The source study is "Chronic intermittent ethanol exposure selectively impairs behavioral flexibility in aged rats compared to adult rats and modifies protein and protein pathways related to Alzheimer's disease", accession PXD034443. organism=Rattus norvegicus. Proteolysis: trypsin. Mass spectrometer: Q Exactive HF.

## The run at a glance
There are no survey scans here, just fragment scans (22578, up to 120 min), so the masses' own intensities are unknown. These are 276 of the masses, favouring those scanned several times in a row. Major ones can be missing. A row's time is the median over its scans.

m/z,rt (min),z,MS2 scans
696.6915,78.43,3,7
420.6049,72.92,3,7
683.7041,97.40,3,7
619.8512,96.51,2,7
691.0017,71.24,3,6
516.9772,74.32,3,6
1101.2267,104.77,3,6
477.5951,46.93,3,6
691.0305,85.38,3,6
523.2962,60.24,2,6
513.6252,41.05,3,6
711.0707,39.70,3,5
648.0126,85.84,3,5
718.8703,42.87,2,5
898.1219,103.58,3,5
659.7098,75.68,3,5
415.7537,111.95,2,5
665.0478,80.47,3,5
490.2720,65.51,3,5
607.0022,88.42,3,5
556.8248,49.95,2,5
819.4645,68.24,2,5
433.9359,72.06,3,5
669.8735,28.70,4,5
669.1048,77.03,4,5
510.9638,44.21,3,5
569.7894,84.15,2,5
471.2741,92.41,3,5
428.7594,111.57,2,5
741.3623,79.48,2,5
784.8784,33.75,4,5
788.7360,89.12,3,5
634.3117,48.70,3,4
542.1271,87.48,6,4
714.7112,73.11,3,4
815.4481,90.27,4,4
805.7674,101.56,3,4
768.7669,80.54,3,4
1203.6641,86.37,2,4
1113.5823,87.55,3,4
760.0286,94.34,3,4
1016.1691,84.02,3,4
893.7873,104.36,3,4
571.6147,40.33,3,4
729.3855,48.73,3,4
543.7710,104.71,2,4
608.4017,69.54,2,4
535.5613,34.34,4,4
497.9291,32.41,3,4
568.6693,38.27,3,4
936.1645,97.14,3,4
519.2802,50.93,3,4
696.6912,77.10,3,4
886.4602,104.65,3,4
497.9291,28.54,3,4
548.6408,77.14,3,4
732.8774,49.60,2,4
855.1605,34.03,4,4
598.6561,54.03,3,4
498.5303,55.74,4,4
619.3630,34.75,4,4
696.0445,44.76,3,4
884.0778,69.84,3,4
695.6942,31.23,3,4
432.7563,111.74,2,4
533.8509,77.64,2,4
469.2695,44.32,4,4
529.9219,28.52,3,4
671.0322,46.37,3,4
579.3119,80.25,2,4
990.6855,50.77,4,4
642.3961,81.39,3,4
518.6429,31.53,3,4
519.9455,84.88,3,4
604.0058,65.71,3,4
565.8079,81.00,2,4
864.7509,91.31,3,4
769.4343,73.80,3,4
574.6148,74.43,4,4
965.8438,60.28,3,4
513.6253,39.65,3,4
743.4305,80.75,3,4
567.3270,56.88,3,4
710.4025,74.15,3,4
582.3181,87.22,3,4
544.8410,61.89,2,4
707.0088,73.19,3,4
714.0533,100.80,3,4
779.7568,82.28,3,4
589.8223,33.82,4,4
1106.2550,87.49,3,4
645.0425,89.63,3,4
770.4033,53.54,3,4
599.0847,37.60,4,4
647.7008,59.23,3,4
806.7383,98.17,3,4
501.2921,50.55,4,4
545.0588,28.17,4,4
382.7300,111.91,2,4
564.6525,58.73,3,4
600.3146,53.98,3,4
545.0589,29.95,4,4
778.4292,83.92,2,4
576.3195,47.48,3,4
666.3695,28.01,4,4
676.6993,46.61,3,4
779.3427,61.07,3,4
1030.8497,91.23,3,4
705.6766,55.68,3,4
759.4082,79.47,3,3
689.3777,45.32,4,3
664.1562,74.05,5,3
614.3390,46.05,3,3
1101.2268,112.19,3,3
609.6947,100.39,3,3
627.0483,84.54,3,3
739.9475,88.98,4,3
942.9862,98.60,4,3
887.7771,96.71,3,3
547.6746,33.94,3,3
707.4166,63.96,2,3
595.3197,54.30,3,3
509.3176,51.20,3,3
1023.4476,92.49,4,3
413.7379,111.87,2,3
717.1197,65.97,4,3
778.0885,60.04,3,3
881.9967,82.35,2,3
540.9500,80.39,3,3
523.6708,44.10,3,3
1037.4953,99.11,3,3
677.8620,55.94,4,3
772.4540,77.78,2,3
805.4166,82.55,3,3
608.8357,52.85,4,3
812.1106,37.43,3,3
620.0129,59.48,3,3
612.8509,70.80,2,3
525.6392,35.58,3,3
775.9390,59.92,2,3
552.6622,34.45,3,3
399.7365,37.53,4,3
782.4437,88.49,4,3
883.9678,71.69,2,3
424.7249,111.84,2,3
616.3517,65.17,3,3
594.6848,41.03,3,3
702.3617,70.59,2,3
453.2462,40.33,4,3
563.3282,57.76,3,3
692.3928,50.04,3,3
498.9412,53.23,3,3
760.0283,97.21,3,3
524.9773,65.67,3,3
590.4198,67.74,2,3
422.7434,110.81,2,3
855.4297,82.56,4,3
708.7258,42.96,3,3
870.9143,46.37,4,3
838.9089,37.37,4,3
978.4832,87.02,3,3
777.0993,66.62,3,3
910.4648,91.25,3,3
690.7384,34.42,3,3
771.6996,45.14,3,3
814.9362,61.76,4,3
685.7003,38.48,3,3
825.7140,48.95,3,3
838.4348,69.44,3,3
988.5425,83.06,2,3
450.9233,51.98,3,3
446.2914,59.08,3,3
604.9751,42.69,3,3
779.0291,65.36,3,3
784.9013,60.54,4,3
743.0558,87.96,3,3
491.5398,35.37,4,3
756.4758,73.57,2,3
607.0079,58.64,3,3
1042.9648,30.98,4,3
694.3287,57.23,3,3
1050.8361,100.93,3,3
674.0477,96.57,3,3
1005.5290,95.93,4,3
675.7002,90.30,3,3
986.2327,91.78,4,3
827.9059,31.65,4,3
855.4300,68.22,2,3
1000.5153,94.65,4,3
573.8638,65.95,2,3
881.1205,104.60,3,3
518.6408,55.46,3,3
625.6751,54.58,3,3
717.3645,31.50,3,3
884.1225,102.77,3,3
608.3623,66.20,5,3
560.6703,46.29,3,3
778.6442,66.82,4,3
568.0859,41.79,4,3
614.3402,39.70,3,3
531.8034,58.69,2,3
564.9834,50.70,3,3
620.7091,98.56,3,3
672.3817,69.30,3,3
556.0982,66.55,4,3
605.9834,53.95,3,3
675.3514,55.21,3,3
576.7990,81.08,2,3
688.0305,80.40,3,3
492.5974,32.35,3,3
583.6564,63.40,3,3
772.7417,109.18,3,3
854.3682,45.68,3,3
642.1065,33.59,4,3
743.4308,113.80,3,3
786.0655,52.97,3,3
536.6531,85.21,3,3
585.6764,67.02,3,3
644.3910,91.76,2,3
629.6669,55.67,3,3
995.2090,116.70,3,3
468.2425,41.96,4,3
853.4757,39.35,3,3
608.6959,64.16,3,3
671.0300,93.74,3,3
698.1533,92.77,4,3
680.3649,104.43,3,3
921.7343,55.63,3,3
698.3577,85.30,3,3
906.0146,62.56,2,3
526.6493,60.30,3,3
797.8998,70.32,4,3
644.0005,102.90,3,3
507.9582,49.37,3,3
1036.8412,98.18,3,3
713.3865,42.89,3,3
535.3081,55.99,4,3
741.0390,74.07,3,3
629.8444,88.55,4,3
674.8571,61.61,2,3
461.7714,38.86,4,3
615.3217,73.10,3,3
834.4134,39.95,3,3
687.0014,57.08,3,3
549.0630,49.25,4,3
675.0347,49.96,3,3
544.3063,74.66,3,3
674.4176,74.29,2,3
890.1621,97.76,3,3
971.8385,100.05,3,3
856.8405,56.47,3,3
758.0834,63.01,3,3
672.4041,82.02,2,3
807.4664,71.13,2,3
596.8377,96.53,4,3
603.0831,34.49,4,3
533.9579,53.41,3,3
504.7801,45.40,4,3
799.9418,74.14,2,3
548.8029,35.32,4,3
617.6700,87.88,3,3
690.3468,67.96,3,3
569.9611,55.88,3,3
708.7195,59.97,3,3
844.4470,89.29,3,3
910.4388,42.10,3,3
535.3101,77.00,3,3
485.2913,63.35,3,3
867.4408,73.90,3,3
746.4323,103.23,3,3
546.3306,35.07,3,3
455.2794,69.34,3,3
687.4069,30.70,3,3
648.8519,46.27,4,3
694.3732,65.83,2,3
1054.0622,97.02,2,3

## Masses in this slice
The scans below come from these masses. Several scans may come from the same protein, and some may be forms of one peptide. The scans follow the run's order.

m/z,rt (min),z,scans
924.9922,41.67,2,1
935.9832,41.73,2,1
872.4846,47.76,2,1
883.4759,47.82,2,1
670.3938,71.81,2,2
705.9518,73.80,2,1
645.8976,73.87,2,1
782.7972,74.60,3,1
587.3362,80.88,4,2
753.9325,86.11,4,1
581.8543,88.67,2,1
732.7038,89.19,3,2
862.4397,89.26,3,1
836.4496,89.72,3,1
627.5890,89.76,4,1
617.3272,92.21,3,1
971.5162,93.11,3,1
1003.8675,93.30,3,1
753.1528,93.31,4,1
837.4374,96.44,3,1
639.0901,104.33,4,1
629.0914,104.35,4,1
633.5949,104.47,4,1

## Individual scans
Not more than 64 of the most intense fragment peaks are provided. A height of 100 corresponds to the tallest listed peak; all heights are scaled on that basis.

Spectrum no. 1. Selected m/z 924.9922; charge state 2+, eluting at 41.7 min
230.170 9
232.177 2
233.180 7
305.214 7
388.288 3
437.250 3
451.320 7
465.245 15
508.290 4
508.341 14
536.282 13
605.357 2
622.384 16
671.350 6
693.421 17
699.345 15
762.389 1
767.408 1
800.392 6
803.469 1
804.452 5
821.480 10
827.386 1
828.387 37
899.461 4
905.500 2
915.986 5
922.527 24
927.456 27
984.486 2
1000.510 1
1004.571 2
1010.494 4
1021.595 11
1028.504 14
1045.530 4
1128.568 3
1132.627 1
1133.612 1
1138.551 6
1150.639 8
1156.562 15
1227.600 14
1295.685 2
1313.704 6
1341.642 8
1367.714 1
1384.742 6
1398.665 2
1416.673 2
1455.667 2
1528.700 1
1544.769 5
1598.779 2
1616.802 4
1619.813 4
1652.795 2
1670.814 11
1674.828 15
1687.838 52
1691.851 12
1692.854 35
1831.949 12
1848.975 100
Peak assignments:
ion	m/z
cleaved tag	305.214
a1	437.250
y1	451.320
b1	465.245
a2	508.290
y2	508.341
b2	536.282
y3-NH3	605.357
y3	622.384
a3	671.350
y4	693.421
b3	699.345
a4	800.392
y5-NH3	804.452
y5	821.480
b4	828.387
a5	899.461
y6-NH3	905.500
precursor-H2O(2+)	915.986
y6	922.527
b5	927.456
a6	1000.510
y7-NH3	1004.571
b6-H2O	1010.494
y7	1021.595
b6	1028.504
a7	1128.568
y8-H2O	1132.627
y8-NH3	1133.612
b7-H2O	1138.551
y8	1150.639
b7	1156.562
b8	1227.600
y9-H2O	1295.685
y9	1313.704
b9	1341.642
y10-NH3	1367.714
y10	1384.742
b10	1398.665
precursor	1848.975
Proposed sequence: [TMTpro]-C[Carbamidomethyl]AYEVTQANGK[TMTpro], 0.99
From: Syntaxin-binding protein 1 (Stxbp1, P61765)

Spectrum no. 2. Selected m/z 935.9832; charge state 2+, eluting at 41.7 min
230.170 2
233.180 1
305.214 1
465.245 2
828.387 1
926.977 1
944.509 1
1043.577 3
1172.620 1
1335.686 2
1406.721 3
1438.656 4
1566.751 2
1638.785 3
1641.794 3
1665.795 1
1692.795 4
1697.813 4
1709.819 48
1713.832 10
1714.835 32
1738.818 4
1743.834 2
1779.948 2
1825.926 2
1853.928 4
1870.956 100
Peak assignments: -
Proposed sequence: no peptide assigned

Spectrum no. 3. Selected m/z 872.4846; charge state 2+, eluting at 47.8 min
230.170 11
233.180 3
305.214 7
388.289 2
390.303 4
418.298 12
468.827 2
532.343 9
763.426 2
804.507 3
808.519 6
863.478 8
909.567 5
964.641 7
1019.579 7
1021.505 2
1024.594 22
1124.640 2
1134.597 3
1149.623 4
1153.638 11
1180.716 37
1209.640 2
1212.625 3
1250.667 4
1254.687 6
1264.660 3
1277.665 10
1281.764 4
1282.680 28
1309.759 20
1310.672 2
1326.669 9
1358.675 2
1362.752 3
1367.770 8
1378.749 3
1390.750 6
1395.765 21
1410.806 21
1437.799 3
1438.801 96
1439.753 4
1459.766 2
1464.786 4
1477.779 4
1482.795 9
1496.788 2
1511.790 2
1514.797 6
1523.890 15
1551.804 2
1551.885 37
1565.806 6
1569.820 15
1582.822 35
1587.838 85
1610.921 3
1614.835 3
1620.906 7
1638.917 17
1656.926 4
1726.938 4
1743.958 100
Peak assignments:
ion	m/z
cleaved tag	305.214
a1	390.303
b1	418.298
b2	532.343
internal NK[TMTpro]TD	763.426
precursor-H2O(2+)	863.478
b3	964.641
b5	1180.716
y8	1212.625
a6	1281.764
b6	1309.759
y9	1326.669
a7	1410.806
b7	1438.801
a8	1523.890
b8	1551.885
a9	1610.921
b9-H2O	1620.906
b9	1638.917
precursor	1743.958
Proposed sequence: [TMTpro]-LNK[TMTpro]TDEEISS, 0.99
From: Syntaxin-binding protein 1 (Stxbp1, P61765)

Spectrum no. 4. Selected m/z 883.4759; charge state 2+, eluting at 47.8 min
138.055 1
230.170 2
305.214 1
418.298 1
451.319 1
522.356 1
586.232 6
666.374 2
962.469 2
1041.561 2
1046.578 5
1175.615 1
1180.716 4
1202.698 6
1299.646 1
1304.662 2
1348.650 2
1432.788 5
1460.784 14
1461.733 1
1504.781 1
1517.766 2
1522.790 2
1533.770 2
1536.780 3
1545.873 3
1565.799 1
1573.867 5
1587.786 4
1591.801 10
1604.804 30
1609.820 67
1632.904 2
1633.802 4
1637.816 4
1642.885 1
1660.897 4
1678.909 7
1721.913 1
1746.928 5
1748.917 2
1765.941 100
Peak assignments:
ion	m/z
cleaved tag	305.214
b1	418.298
y5	586.232
b5	1180.716
y9	1348.650
a7	1432.788
b7	1460.784
a8	1545.873
b8	1573.867
a9	1632.904
b9-H2O	1642.885
b9	1660.897
precursor	1765.941
Proposed sequence: [TMTpro]-LNK[TMTpro]TDEEISS with a sodium ion in place of a proton (+21.982 Da) (unlocalised), 0.40
From: Syntaxin-binding protein 1 (Stxbp1, P61765), if the peptide is right

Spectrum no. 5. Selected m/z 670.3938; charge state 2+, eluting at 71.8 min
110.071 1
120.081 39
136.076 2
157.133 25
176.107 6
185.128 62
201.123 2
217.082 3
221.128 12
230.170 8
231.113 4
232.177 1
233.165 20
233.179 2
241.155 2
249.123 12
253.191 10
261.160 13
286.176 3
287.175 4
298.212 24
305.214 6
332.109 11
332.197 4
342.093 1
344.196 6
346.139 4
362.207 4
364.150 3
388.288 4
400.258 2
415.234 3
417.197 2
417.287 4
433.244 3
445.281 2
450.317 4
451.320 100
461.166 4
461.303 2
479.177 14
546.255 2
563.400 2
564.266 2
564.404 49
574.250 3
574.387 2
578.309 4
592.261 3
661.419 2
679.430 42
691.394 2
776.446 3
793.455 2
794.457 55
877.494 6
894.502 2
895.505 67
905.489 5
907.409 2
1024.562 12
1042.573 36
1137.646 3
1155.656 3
Peak assignments:
ion	m/z
immonium F	120.081
a2	157.133
b2	185.128
internal TD	217.082
internal FT-CO	221.128
internal FT-H2O	231.113
internal IF-CO	233.165
internal FT	249.123
internal IF	261.160
b3	298.212
cleaved tag	305.214
internal TDD	332.109
internal AIF	332.197
internal IFT-H2O	344.196
internal FTD-H2O	346.139
internal IFT	362.207
internal FTD	364.150
a4	417.287
internal AIFT	433.244
b4	445.281
y1	451.320
internal FTDD	479.177
y2	564.404
y3-H2O	661.419
y3	679.430
y4-H2O	776.446
y4	794.457
y5-H2O	877.494
y5	895.505
y6-H2O	1024.562
y6	1042.573
y7-H2O	1137.646
y7	1155.656
Proposed sequence: LAIFTDDIK[TMTpro], 0.99
From: Syntaxin-1B (Stx1b, P61265)

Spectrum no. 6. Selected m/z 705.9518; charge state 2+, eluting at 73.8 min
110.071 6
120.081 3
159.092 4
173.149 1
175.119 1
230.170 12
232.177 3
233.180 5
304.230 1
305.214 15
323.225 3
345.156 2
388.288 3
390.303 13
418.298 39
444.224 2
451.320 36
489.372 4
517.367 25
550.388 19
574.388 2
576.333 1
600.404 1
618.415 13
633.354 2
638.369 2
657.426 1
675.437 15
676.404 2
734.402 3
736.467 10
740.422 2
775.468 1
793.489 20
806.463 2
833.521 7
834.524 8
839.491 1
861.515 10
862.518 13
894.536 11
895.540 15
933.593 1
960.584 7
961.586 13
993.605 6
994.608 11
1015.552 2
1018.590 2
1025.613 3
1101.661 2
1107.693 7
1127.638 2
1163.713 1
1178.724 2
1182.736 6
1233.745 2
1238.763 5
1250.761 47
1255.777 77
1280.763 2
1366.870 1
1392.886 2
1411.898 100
Peak assignments:
ion	m/z
immonium W	159.092
cleaved tag	305.214
internal TGW	345.156
a1	390.303
b1	418.298
internal VTGW	444.224
y1	451.320
a2	489.372
b2	517.367
y2	550.388
b3-H2O	600.404
b3	618.415
b4-H2O	657.426
b4	675.437
y3	736.467
y4	793.489
a5	833.521
b5	861.515
y5	894.536
b6	960.584
y6	993.605
Proposed sequence: [TMTpro]-LVTGWVK[TMTpro], 0.99
From: Isocitrate dehydrogenase [NADP] cytoplasmic (Idh1, P41562)

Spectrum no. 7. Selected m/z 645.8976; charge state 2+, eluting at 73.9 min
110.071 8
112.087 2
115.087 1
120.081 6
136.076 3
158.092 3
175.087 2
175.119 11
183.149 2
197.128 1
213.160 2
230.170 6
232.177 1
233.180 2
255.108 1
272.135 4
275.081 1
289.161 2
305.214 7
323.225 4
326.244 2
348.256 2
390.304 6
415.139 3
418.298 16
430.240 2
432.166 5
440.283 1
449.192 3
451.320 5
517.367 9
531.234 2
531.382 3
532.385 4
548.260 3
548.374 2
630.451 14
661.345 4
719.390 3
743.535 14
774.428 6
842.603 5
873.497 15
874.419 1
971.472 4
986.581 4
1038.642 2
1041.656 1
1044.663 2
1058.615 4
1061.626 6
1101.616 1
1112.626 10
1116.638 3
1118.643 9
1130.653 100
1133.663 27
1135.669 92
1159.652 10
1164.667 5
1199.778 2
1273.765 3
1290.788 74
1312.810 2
Peak assignments:
ion	m/z
immonium R-NH3	112.087
y1-NH3	158.092
y1	175.119
y2-NH3	272.135
y2	289.161
cleaved tag	305.214
internal VLL	326.244
a1	390.304
b1	418.298
y3-NH3	432.166
y3	449.192
b2	517.367
y4-NH3	531.234
y4	548.260
b3	630.451
y5	661.345
b4	743.535
y6	774.428
b5	842.603
y7	873.497
precursor	1290.788
Proposed sequence: [TMTpro]-IVLLVC[Carbamidomethyl]NR, 0.99
From: ubiquitinyl hydrolase 1 (Usp31, D3ZU27)

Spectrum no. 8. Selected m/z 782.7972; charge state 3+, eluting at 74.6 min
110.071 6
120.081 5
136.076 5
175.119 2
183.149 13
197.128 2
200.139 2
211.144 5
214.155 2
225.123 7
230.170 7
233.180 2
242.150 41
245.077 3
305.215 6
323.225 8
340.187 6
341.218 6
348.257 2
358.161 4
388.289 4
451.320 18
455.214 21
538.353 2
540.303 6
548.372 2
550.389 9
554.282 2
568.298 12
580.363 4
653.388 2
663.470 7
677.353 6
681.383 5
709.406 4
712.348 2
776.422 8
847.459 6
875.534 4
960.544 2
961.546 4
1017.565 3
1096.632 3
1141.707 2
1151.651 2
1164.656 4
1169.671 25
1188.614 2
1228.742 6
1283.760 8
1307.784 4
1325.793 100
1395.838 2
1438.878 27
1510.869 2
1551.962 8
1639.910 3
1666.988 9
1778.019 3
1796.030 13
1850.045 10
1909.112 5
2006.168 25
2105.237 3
Peak assignments:
ion	m/z
internal PI-CO	183.149
internal VP	197.128
internal PI	211.144
a2	214.155
b2-NH3	225.123
b2	242.150
internal ED	245.077
cleaved tag	305.215
internal PIE	340.187
b3	341.218
internal IED	358.161
y1	451.320
internal PIED	455.214
internal PIEDI	568.298
y2	580.363
internal PIEDIL	681.383
y3	709.406
y4	1141.707
y5	1228.742
y6-H2O	1307.784
y6	1325.793
y7	1438.878
y8	1551.962
y9	1666.988
y10-H2O	1778.019
y10	1796.030
y11	1909.112
y12	2006.168
y13	2105.237
Proposed sequence: IQVPIEDILPSK[TMTpro]EEK[TMTpro], 0.99
From: Nuclear receptor coactivator 7 (Ncoa7, F1LWN1)

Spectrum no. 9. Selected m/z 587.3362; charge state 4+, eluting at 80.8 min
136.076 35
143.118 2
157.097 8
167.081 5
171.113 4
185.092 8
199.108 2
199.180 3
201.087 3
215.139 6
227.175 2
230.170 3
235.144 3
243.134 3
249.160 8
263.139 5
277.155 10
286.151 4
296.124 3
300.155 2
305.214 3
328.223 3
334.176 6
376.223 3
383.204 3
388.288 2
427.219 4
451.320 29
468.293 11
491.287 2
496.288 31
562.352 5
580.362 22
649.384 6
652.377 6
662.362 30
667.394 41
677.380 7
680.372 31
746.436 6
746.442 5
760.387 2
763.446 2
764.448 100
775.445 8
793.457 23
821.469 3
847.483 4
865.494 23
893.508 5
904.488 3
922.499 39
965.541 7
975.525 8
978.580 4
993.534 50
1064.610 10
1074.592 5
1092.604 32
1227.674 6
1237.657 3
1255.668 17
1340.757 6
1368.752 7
Peak assignments:
ion	m/z
immonium Y	136.076
internal AV-CO	143.118
internal PS-CO	157.097
internal PS-H2O	167.081
internal AV	171.113
internal PS	185.092
internal TP	199.108
internal LI-CO	199.180
internal EA	201.087
internal IT	215.139
internal LI	227.175
internal VY-CO	235.144
internal LE	243.134
internal YL-CO	249.160
internal VY	263.139
internal YL	277.155
b2	286.151
internal EAV	300.155
cleaved tag	305.214
internal LIT	328.223
internal AVY	334.176
internal VYL	376.223
b3	383.204
internal PSLE	427.219
y1	451.320
a4	468.293
internal YLIT	491.287
b4	496.288
y2-H2O	562.352
y2	580.362
y3-H2O	649.384
a6	652.377
b6-H2O	662.362
y3	667.394
b6	680.372
y4-H2O	746.436
y4	764.448
b7-H2O	775.445
b7	793.457
y5-H2O	847.483
y5	865.494
b8-H2O	904.488
b8	922.499
a9	965.541
b9-H2O	975.525
y6	978.580
b9	993.534
a10	1064.610
b10-H2O	1074.592
b10	1092.604
a11	1227.674
b11-H2O	1237.657
b11	1255.668
a12	1340.757
b12	1368.752
Proposed sequence: REPLPSLEAVYLITPSEK[TMTpro], 0.99
From: Syntaxin-binding protein 1 (Stxbp1, P61765)

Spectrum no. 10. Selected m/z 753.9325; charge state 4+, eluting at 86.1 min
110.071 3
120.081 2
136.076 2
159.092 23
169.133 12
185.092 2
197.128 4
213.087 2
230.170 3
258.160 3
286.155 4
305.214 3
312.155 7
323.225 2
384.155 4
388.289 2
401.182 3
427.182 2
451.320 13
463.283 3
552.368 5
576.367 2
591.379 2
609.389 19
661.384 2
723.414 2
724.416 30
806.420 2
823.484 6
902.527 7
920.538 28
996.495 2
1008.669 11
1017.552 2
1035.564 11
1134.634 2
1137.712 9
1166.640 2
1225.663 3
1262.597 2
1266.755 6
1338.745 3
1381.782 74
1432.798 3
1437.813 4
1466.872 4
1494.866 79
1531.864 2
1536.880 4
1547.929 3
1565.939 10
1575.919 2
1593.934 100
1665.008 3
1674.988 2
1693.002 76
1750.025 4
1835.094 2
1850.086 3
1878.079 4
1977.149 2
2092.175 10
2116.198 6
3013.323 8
Peak assignments:
ion	m/z
immonium W	159.092
internal PV-CO	169.133
internal DP-CO	185.092
internal PV	197.128
internal DP	213.087
internal VW-CO	258.160
internal VW	286.155
cleaved tag	305.214
internal VDP	312.155
internal WVD	401.182
internal DPVD	427.182
y1	451.320
b2	463.283
y2	552.368
b3	576.367
y3-H2O	591.379
y3	609.389
y4	724.416
internal K[TMTpro]EED	806.420
y5	823.484
y6-H2O	902.527
y6	920.538
b4	1008.669
y7-H2O	1017.552
y7	1035.564
y8	1134.634
b5	1137.712
b6	1266.755
b7	1381.782
a8	1466.872
b8	1494.866
a9	1565.939
b9-H2O	1575.919
b9	1593.934
a10	1665.008
b10-H2O	1674.988
b10	1693.002
Proposed sequence: [TMTpro]-SAIK[TMTpro]EEDLVVWVDPVDGTK[TMTpro], 0.99
From: 3'(2'),5'-bisphosphate nucleotidase 1 (Bpnt1, Q9Z1N4)

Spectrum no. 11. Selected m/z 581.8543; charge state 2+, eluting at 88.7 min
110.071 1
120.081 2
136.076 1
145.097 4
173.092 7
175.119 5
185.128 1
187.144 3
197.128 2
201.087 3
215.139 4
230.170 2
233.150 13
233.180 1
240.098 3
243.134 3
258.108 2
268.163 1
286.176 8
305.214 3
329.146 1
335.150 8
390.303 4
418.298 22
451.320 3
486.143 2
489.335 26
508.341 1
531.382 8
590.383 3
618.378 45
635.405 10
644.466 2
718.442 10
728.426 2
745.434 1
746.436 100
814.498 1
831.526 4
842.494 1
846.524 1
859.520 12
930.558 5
Peak assignments:
ion	m/z
internal AT-CO	145.097
internal AT	173.092
internal IA	185.128
internal AE	201.087
y2-H2O	215.139
y2	233.150
internal EQ-H2O	240.098
internal EQ	258.108
y3-H2O	286.176
cleaved tag	305.214
internal AEQ	329.146
a1	390.303
b1	418.298
b2	489.335
a3	590.383
b3	618.378
a4	718.442
b4-H2O	728.426
b4	746.436
a5	831.526
b5-NH3	842.494
b5	859.520
b6	930.558
Proposed sequence: [TMTpro]-LAEQIATL, 0.99
From: Syntaxin-binding protein 1 (Stxbp1, P61765)

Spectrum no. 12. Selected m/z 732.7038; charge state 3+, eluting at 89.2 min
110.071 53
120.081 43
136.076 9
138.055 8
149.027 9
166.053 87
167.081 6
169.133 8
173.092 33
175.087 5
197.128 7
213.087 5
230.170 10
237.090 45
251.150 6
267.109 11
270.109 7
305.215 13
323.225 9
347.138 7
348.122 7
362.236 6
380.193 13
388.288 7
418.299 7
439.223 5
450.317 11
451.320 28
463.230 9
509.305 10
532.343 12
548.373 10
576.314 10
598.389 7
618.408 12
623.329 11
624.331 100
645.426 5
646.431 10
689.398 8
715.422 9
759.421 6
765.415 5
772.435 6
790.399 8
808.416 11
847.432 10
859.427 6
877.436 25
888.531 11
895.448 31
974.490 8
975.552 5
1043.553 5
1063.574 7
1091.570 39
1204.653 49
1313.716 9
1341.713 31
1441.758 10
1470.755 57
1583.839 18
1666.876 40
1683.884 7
Peak assignments:
ion	m/z
immonium H	110.071
immonium F	120.081
y1	166.053
internal PV-CO	169.133
y2-CH4SO	173.092
internal PV	197.128
internal DP	213.087
y2	237.090
internal LH	251.150
internal HE	267.109
cleaved tag	305.215
y3-H2O	347.138
y3-NH3	348.122
b1	362.236
internal LHE	380.193
b2	509.305
internal PVLHE	576.314
b3	624.331
internal PVLHEL	689.398
b5-H2O	790.399
b5	808.416
b6-H2O	877.436
b6	895.448
b7-H2O	974.490
a8	1063.574
b8	1091.570
b9	1204.653
a10	1313.716
b10	1341.713
b11	1470.755
b12	1583.839
b13-H2O	1666.876
Proposed sequence: [TMTpro]-GFDPSSPVLHELTFQAM[Oxidation], 0.99
From: Syntaxin-binding protein 1 (Stxbp1, P61765)

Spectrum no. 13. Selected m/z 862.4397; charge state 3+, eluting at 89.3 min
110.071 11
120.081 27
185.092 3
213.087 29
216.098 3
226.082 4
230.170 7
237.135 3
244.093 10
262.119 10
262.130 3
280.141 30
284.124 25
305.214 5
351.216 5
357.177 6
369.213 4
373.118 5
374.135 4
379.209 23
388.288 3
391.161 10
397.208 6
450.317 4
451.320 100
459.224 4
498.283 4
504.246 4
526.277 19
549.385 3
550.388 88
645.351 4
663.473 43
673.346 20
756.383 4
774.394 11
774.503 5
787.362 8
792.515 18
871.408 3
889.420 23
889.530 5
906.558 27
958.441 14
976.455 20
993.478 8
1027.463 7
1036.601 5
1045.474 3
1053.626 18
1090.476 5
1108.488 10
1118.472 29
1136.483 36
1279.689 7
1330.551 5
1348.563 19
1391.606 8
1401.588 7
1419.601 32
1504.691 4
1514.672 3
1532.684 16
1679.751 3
Peak assignments:
ion	m/z
immonium H	110.071
immonium F	120.081
internal PD-CO	185.092
internal PD	213.087
internal NE-CO	216.098
internal NE-H2O	226.082
internal HV	237.135
internal NE	244.093
internal FN	262.119
b3-H2O	262.130
b3	280.141
internal PDA	284.124
cleaved tag	305.214
a4	351.216
internal NEL	357.177
internal C[Carbamidomethyl]PD	373.118
b4	379.209
internal FNE	391.161
internal PDAL	397.208
y1	451.320
a5	498.283
internal LFNE	504.246
b5	526.277
y2	550.388
a6	645.351
y3	663.473
b6	673.346
b7-H2O	756.383
b7	774.394
y4-H2O	774.503
y4	792.515
b8-H2O	871.408
b8	889.420
y5-NH3	889.530
y5	906.558
b9-H2O	958.441
b9	976.455
y6-NH3	1036.601
y6	1053.626
a10	1108.488
b10-H2O	1118.472
b10	1136.483
b12-H2O	1330.551
b12	1348.563
a13	1391.606
b13-H2O	1401.588
b13	1419.601
a14	1504.691
b14-H2O	1514.672
b14	1532.684
b15	1679.751
Proposed sequence: AAHVFFTDSC[Carbamidomethyl]PDALFNELVK[TMTpro], 0.99
From: Syntaxin-binding protein 1 (Stxbp1, P61765)

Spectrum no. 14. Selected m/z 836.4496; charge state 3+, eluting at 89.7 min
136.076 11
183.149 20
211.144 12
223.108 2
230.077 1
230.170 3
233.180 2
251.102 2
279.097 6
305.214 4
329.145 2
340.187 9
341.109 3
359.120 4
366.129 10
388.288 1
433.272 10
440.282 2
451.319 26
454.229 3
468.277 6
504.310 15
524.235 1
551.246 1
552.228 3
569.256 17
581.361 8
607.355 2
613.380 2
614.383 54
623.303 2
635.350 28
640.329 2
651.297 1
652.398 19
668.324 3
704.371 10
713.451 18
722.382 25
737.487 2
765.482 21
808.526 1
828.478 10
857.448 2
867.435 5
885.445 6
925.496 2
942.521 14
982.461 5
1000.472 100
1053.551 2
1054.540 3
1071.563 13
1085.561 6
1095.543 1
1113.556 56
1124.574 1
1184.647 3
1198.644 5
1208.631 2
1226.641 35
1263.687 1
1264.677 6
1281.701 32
Peak assignments:
ion	m/z
immonium Y	136.076
internal LP-CO	183.149
internal LP	211.144
internal SY-CO	223.108
internal ND	230.077
internal SY	251.102
internal YD	279.097
cleaved tag	305.214
internal NDV	329.145
internal PIE	340.187
internal END-H2O	341.109
internal END	359.120
internal SYD	366.129
b1	433.272
y1	451.319
internal PIEN	454.229
b2	504.310
internal PIEND	569.256
a3	607.355
y2	614.383
b3	635.350
internal PIENDV	668.324
b4-H2O	704.371
y3	713.451
b4	722.382
y4	828.478
a5	857.448
b5-H2O	867.435
b5	885.445
y5-NH3	925.496
y5	942.521
b6-H2O	982.461
b6	1000.472
y6-H2O	1053.551
y6-NH3	1054.540
y6	1071.563
a7	1085.561
b7-H2O	1095.543
b7	1113.556
y7	1184.647
a8	1198.644
b8-H2O	1208.631
b8	1226.641
y8-H2O	1263.687
y8-NH3	1264.677
y8	1281.701
Proposed sequence: [TMTpro]-QAMSYDLLPIENDVYK[TMTpro], 0.99
From: Syntaxin-binding protein 1 (Stxbp1, P61765)

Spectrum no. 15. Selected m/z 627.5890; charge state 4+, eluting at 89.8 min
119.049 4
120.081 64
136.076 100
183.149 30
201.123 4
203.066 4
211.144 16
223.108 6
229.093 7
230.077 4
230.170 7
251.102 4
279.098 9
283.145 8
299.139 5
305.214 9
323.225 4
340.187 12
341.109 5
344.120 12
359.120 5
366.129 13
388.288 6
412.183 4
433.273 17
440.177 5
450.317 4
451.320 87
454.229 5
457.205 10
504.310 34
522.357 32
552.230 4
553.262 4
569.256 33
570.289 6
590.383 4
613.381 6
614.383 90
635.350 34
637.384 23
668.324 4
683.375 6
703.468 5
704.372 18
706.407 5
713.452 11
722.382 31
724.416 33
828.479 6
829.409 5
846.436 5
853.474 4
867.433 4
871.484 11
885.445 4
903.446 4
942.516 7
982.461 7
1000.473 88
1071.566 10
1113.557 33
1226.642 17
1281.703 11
Same neutral mass as scan 14, in a different charge state and at about the same time. The peaks in common include scan 14's b8, y1, y2, y3, y4, y5, y6 and y8.
Peak assignments:
ion	m/z
immonium Y	136.076
internal LP-CO	183.149
internal LP	211.144
internal SY-CO	223.108
internal ND	230.077
internal SY	251.102
internal YD	279.098
cleaved tag	305.214
internal PIE	340.187
internal END-H2O	341.109
internal END	359.120
internal SYD	366.129
b1	433.273
y1	451.320
internal PIEN	454.229
b2	504.310
internal PIEND	569.256
y2	614.383
b3	635.350
internal PIENDV	668.324
b4-H2O	704.372
y3	713.452
b4	722.382
y4	828.479
b5-H2O	867.433
b5	885.445
y5	942.516
b6-H2O	982.461
b6	1000.473
y6	1071.566
b7	1113.557
b8	1226.642
y8	1281.703
Proposed sequence: [TMTpro]-QAMSYDLLPIENDVYK[TMTpro], 0.99
From: Syntaxin-binding protein 1 (Stxbp1, P61765)

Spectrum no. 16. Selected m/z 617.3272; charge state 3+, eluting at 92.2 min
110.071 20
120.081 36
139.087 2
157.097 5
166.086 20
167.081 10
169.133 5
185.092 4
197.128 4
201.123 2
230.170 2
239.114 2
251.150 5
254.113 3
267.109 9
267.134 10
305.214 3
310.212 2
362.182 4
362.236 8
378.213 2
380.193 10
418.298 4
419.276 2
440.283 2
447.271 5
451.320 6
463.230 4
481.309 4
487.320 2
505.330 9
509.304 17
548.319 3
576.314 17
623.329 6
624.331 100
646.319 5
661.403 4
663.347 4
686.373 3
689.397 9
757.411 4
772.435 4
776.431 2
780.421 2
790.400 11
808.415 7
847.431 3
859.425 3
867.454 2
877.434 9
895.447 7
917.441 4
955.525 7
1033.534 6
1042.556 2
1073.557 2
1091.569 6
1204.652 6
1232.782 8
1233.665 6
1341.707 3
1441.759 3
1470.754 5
Compared with scan 12, this peptide measures about 346.13 Da lighter. The peaks in common include scan 12's b2, b3, b5, b6, b8, b9, b10 and b11.
Peak assignments:
ion	m/z
immonium H	110.071
immonium F	120.081
internal PS-CO	157.097
y1	166.086
internal PS-H2O	167.081
internal PV-CO	169.133
internal PS	185.092
internal PV	197.128
internal HE-CO	239.114
internal LH	251.150
internal HE	267.109
y2	267.134
cleaved tag	305.214
internal PVL	310.212
internal LHE-H2O	362.182
b1	362.236
internal LHE	380.193
internal PVLH	447.271
a2	481.309
b2	509.304
internal PVLHE	576.314
b3	624.331
y5	646.319
internal PVLHEL	689.397
a5	780.421
b5-H2O	790.400
b5	808.415
a6	867.454
b6-H2O	877.434
b6	895.447
y8	955.525
y9	1042.556
b8-H2O	1073.557
b8	1091.569
b9	1204.652
b10	1341.707
b11	1470.754
Proposed sequence: [TMTpro]-GFDPSSPVLHELTF, 0.99
From: Syntaxin-binding protein 1 (Stxbp1, P61765)

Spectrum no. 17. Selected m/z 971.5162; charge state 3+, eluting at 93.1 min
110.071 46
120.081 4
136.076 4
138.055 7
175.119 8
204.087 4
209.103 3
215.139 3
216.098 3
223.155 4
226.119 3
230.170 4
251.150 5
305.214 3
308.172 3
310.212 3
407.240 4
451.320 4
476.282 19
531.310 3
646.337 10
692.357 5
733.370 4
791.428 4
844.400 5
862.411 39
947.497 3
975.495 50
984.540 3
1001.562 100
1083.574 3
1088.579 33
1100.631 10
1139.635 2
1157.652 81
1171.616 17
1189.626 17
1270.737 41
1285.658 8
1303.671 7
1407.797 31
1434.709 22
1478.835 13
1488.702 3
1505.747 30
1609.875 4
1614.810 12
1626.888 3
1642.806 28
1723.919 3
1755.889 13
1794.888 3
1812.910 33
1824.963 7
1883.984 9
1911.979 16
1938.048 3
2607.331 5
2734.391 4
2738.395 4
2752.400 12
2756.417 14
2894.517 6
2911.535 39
Peak assignments:
ion	m/z
immonium H	110.071
y1	175.119
internal AH	209.103
internal IT	215.139
internal TN	216.098
internal HL-CO	223.155
internal HL	251.150
cleaved tag	305.214
internal HLG	308.172
internal VPI	310.212
internal HLGV	407.240
y4	476.282
b2	531.310
b3	646.337
y6	692.357
b4	733.370
y7	791.428
b5-H2O	844.400
b5	862.411
b15-H2O(2+)	947.497
b6	975.495
y9-NH3	984.540
y9	1001.562
b7	1088.579
y10	1100.631
y11-H2O	1139.635
y11	1157.652
b8-H2O	1171.616
b8	1189.626
y12	1270.737
b9-H2O	1285.658
b9	1303.671
y13	1407.797
b10	1434.709
y14	1478.835
b11	1505.747
y15	1609.875
a12	1614.810
b12	1642.806
y16	1723.919
b13	1755.889
b14-H2O	1794.888
b14	1812.910
y17	1824.963
a15	1883.984
b15	1911.979
y18	1938.048
b22-H2O	2607.331
Proposed sequence: [TMTpro]-PEDSEIITNMAHLGVPIVTDSTLR, 0.99
From: Syntaxin-binding protein 1 (Stxbp1, P61765)

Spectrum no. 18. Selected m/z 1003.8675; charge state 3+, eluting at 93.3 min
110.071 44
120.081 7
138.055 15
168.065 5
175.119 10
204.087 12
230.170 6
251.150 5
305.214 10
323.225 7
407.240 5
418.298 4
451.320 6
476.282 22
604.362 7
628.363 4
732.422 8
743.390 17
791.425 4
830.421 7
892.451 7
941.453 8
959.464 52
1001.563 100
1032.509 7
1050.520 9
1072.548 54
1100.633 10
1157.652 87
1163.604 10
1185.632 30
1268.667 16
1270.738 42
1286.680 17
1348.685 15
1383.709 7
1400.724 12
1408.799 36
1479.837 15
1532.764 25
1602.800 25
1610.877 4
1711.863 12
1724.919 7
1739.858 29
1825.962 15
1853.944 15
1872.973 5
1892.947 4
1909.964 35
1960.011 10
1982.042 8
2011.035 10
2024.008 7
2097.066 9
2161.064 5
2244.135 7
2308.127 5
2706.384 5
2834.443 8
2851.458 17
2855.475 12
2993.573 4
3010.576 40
Compared with scan 17, the neutral mass is about 97.05 Da heavier. Recurring here: that scan's y1, y4, y7, y9, y10, y11 and y12. Moved by the same mass: that scan's b2 to 628.363 (b3 here), b3 to 743.390 (b4 here), b4 to 830.421 (b5 here), b5 to 959.464 (b6 here), b6 to 1072.548 (b7 here).
Peak assignments:
ion	m/z
immonium H	110.071
y1	175.119
internal HL	251.150
cleaved tag	305.214
internal HLGV	407.240
y4	476.282
b3	628.363
b4	743.390
y7	791.425
b5	830.421
b6-H2O	941.453
b6	959.464
y9	1001.563
b7	1072.548
y10	1100.633
y11	1157.652
b8	1185.632
b9-H2O	1268.667
y12	1270.738
b9	1286.680
b10-NH3	1383.709
b10	1400.724
b12	1602.800
a13	1711.863
b13	1739.858
b15-NH3	1892.947
b15	1909.964
Proposed sequence: [TMTpro]-PPEDSEIITNMAHLGVPIVTDSTLR, 0.99
From: Syntaxin-binding protein 1 (Stxbp1, P61765)

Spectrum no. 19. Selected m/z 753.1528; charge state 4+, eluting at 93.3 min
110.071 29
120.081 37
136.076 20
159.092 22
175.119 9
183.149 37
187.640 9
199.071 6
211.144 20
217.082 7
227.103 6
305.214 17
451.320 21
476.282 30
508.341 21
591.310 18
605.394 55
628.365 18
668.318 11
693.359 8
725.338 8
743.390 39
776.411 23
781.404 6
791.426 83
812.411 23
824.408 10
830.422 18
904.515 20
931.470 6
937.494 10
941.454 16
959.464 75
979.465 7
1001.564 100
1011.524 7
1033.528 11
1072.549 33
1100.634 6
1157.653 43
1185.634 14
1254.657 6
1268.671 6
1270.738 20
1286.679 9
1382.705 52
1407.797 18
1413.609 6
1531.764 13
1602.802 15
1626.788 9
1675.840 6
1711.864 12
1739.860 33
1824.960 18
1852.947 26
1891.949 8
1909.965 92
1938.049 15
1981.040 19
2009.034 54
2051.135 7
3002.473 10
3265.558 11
The same neutral mass as scan 18, in a different charge state and at about the same time. Shared peaks include scan 18's b15, y1, y4, y7, y9, y10, y11 and y12.
Peak assignments:
ion	m/z
immonium H	110.071
y1	175.119
internal PI-CO	183.149
internal SE-H2O	199.071
internal PI	211.144
internal SE	217.082
internal PE	227.103
cleaved tag	305.214
y4	476.282
y5	591.310
b3	628.365
b4	743.390
y7	791.426
b5-H2O	812.411
b5	830.422
y8	904.515
a6	931.470
b6-H2O	941.454
b6	959.464
y9	1001.564
b7	1072.549
y10	1100.634
y11	1157.653
b8	1185.634
b9-H2O	1268.671
y12	1270.738
b9	1286.679
b10-H2O	1382.705
y13	1407.797
b11	1531.764
b12	1602.802
a13	1711.864
b13	1739.860
y17	1824.960
b14	1852.947
b15-H2O	1891.949
b15	1909.965
y18	1938.049
a16	1981.040
b16	2009.034
y19	2051.135
Proposed sequence: [TMTpro]-PPEDSEIITNMAHLGVPIVTDSTLR, 0.99
From: Syntaxin-binding protein 1 (Stxbp1, P61765)

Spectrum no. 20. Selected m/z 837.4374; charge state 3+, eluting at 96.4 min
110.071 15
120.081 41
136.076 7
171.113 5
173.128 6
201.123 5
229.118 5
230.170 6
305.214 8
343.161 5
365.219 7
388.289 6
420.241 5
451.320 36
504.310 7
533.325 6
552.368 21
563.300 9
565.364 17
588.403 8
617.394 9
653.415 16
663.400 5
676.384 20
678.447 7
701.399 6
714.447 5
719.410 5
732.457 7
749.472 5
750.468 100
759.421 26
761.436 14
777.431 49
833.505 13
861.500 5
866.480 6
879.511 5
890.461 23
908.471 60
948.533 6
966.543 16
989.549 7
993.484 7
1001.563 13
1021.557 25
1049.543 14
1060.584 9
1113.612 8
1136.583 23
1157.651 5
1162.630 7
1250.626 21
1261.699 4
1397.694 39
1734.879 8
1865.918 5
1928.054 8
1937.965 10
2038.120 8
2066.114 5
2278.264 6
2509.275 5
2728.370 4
Peak assignments:
ion	m/z
immonium F	120.081
internal ID-CO	201.123
internal ID	229.118
cleaved tag	305.214
internal IDN	343.161
y1	451.320
y2	552.368
b2	563.300
y3	653.415
b3	676.384
y4-H2O	732.457
y4	750.468
b4-H2O	759.421
b4	777.431
y5-H2O	861.500
y5	879.511
b5-H2O	890.461
b5	908.471
y6-H2O	948.533
y6	966.543
b6	1021.557
y7	1113.612
b7	1136.583
b8	1250.626
b9	1397.694
Proposed sequence: [TMTpro]-EELTMIDNFFSEPTTK[TMTpro], 0.99
From: Nuclear receptor coactivator 7 (Ncoa7, F1LWN1)

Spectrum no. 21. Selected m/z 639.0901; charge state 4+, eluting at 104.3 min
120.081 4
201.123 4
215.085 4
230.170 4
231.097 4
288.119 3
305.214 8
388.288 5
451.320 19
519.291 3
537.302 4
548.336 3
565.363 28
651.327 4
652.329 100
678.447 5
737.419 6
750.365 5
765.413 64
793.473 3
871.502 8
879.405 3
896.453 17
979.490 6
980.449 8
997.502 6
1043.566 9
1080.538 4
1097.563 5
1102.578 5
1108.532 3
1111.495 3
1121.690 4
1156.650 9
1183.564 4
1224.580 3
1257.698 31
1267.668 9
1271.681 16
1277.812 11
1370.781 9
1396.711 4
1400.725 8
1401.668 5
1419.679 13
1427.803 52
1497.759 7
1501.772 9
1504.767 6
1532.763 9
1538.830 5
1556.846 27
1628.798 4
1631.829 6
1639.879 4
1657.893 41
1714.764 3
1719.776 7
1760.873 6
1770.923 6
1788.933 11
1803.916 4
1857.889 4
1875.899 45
Peak assignments:
ion	m/z
internal TE	231.097
internal TEG	288.119
cleaved tag	305.214
y1	451.320
b2-H2O	519.291
b2	537.302
y2-NH3	548.336
y2	565.363
b3	652.329
y3	678.447
a4	737.419
b4	765.413
y4	793.473
b5	896.453
b6-H2O	979.490
b6	997.502
y6	1043.566
b7-H2O	1108.532
y7	1156.650
b8	1183.564
y8	1257.698
y9	1370.781
y10	1427.803
y11-H2O	1538.830
y11	1556.846
y12-H2O	1639.879
y12	1657.893
b13	1760.873
y13-H2O	1770.923
y13	1788.933
b14-H2O	1857.889
b14	1875.899
Proposed sequence: [TMTpro]-MTDIMTEGITIVEDINK[TMTpro] with a sodium ion in place of a proton (+21.982 Da) (unlocalised), 0.90
From: Syntaxin-binding protein 1 (Stxbp1, P61765)

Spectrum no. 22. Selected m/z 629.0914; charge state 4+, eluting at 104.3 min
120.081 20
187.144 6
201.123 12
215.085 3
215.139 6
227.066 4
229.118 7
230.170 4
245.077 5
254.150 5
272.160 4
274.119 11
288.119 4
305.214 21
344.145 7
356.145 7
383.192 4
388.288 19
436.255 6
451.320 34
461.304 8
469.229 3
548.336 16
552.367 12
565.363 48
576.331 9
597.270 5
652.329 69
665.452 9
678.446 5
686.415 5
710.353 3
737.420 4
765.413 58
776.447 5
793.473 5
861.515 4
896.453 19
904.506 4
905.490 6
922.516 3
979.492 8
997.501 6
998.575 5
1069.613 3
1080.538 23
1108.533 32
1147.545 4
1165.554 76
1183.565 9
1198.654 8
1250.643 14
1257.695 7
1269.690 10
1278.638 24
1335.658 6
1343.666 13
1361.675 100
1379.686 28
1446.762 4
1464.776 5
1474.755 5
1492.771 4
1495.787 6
Peak assignments: -
Proposed sequence: unidentified

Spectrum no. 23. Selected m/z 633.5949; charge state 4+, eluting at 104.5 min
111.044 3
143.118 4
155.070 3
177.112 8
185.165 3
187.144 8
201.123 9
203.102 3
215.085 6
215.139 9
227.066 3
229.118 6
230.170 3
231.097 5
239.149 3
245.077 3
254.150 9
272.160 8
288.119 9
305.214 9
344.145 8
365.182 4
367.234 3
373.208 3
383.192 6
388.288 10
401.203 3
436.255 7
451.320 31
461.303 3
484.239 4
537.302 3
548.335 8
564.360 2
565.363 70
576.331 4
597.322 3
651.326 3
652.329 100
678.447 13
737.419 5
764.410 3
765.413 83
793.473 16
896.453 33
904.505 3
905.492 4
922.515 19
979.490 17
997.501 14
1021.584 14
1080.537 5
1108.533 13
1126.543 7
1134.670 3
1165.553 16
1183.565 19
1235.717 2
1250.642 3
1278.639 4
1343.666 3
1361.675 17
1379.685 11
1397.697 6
Compared with scan 21, this peptide measures about 21.98 Da lighter. Shared peaks include scan 21's b4, b5, b6, b8, y1, y2, y3 and y4. Moved by the same mass: scan 21's y6 to 1021.584, y7 to 1134.670, y8 to 1235.717.
Peak assignments:
ion	m/z
internal IT-CO	187.144
internal DI-CO	201.123
internal TE-CO	203.102
internal IT	215.139
internal ED-H2O	227.066
internal DI	229.118
internal TE	231.097
internal ED	245.077
internal GIT-H2O	254.150
internal GIT	272.160
internal TEG	288.119
cleaved tag	305.214
internal VED	344.145
internal TEGI	401.203
b1	436.255
y1	451.320
b2	537.302
y2-NH3	548.335
y2	565.363
b3	652.329
y3	678.447
a4	737.419
b4	765.413
y4	793.473
b5	896.453
y5-H2O	904.505
y5-NH3	905.492
y5	922.515
b6-H2O	979.490
b6	997.501
y6	1021.584
b7-H2O	1108.533
b7	1126.543
y7	1134.670
b8-H2O	1165.553
b8	1183.565
y8	1235.717
b9-H2O	1278.639
b10-H2O	1379.685
b10	1397.697
Proposed sequence: [TMTpro]-MTDIMTEGITIVEDINK[TMTpro], 0.99
From: Syntaxin-binding protein 1 (Stxbp1, P61765)

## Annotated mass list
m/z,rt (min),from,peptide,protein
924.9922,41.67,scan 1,[TMTpro]-C[Carbamidomethyl]AYEVTQANGK[TMTpro],Stxbp1
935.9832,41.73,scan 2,unknown,-
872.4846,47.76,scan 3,[TMTpro]-LNK[TMTpro]TDEEISS,Stxbp1
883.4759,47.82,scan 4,[TMTpro]-LNK[TMTpro]TDEEISS with a sodium ion in place of a proton (+21.982 Da) (unlocalised) (only a guess),"Stxbp1, if the peptide is right"
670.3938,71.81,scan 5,LAIFTDDIK[TMTpro],Stx1b
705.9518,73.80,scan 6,[TMTpro]-LVTGWVK[TMTpro],Idh1
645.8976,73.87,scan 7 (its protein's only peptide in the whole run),[TMTpro]-IVLLVC[Carbamidomethyl]NR,Usp31 (rests on one peptide)
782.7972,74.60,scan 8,IQVPIEDILPSK[TMTpro]EEK[TMTpro],Ncoa7
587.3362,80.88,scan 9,REPLPSLEAVYLITPSEK[TMTpro],Stxbp1
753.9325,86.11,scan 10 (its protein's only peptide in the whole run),[TMTpro]-SAIK[TMTpro]EEDLVVWVDPVDGTK[TMTpro],Bpnt1 (rests on one peptide)
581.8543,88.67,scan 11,[TMTpro]-LAEQIATL,Stxbp1
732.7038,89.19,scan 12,[TMTpro]-GFDPSSPVLHELTFQAM[Oxidation],Stxbp1
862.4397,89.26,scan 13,AAHVFFTDSC[Carbamidomethyl]PDALFNELVK[TMTpro],Stxbp1
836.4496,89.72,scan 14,[TMTpro]-QAMSYDLLPIENDVYK[TMTpro],Stxbp1
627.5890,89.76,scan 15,[TMTpro]-QAMSYDLLPIENDVYK[TMTpro],Stxbp1
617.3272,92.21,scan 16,[TMTpro]-GFDPSSPVLHELTF,Stxbp1
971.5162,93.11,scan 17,[TMTpro]-PEDSEIITNMAHLGVPIVTDSTLR,Stxbp1
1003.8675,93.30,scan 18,[TMTpro]-PPEDSEIITNMAHLGVPIVTDSTLR,Stxbp1
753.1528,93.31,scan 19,[TMTpro]-PPEDSEIITNMAHLGVPIVTDSTLR,Stxbp1
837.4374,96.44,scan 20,[TMTpro]-EELTMIDNFFSEPTTK[TMTpro],Ncoa7
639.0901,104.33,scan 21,"[TMTpro]-MTDIMTEGITIVEDINK[TMTpro], carrying a sodium ion in place of a proton (+21.982 Da) at an undetermined site",Stxbp1
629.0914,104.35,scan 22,unknown,-
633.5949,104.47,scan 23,[TMTpro]-MTDIMTEGITIVEDINK[TMTpro],Stxbp1

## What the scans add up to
- Scans 1, 3, 9, 11, 12, 13, 14, 15, 16, 17, 18, 19, 21 and 23: 11 peptides of Syntaxin-binding protein 1 (Stxbp1, P61765). These scans cover residues 47-63, 65-82, 101-120, 172-179, 236-265, 433-457, 552-562 and 585-594 of its 594 residues. Scan 4 may belong here too.
- Scans 8 and 20: 2 peptides of Nuclear receptor coactivator 7 (Ncoa7, F1LWN1). These scans cover residues 638-652 and 731-746 of its 968 residues.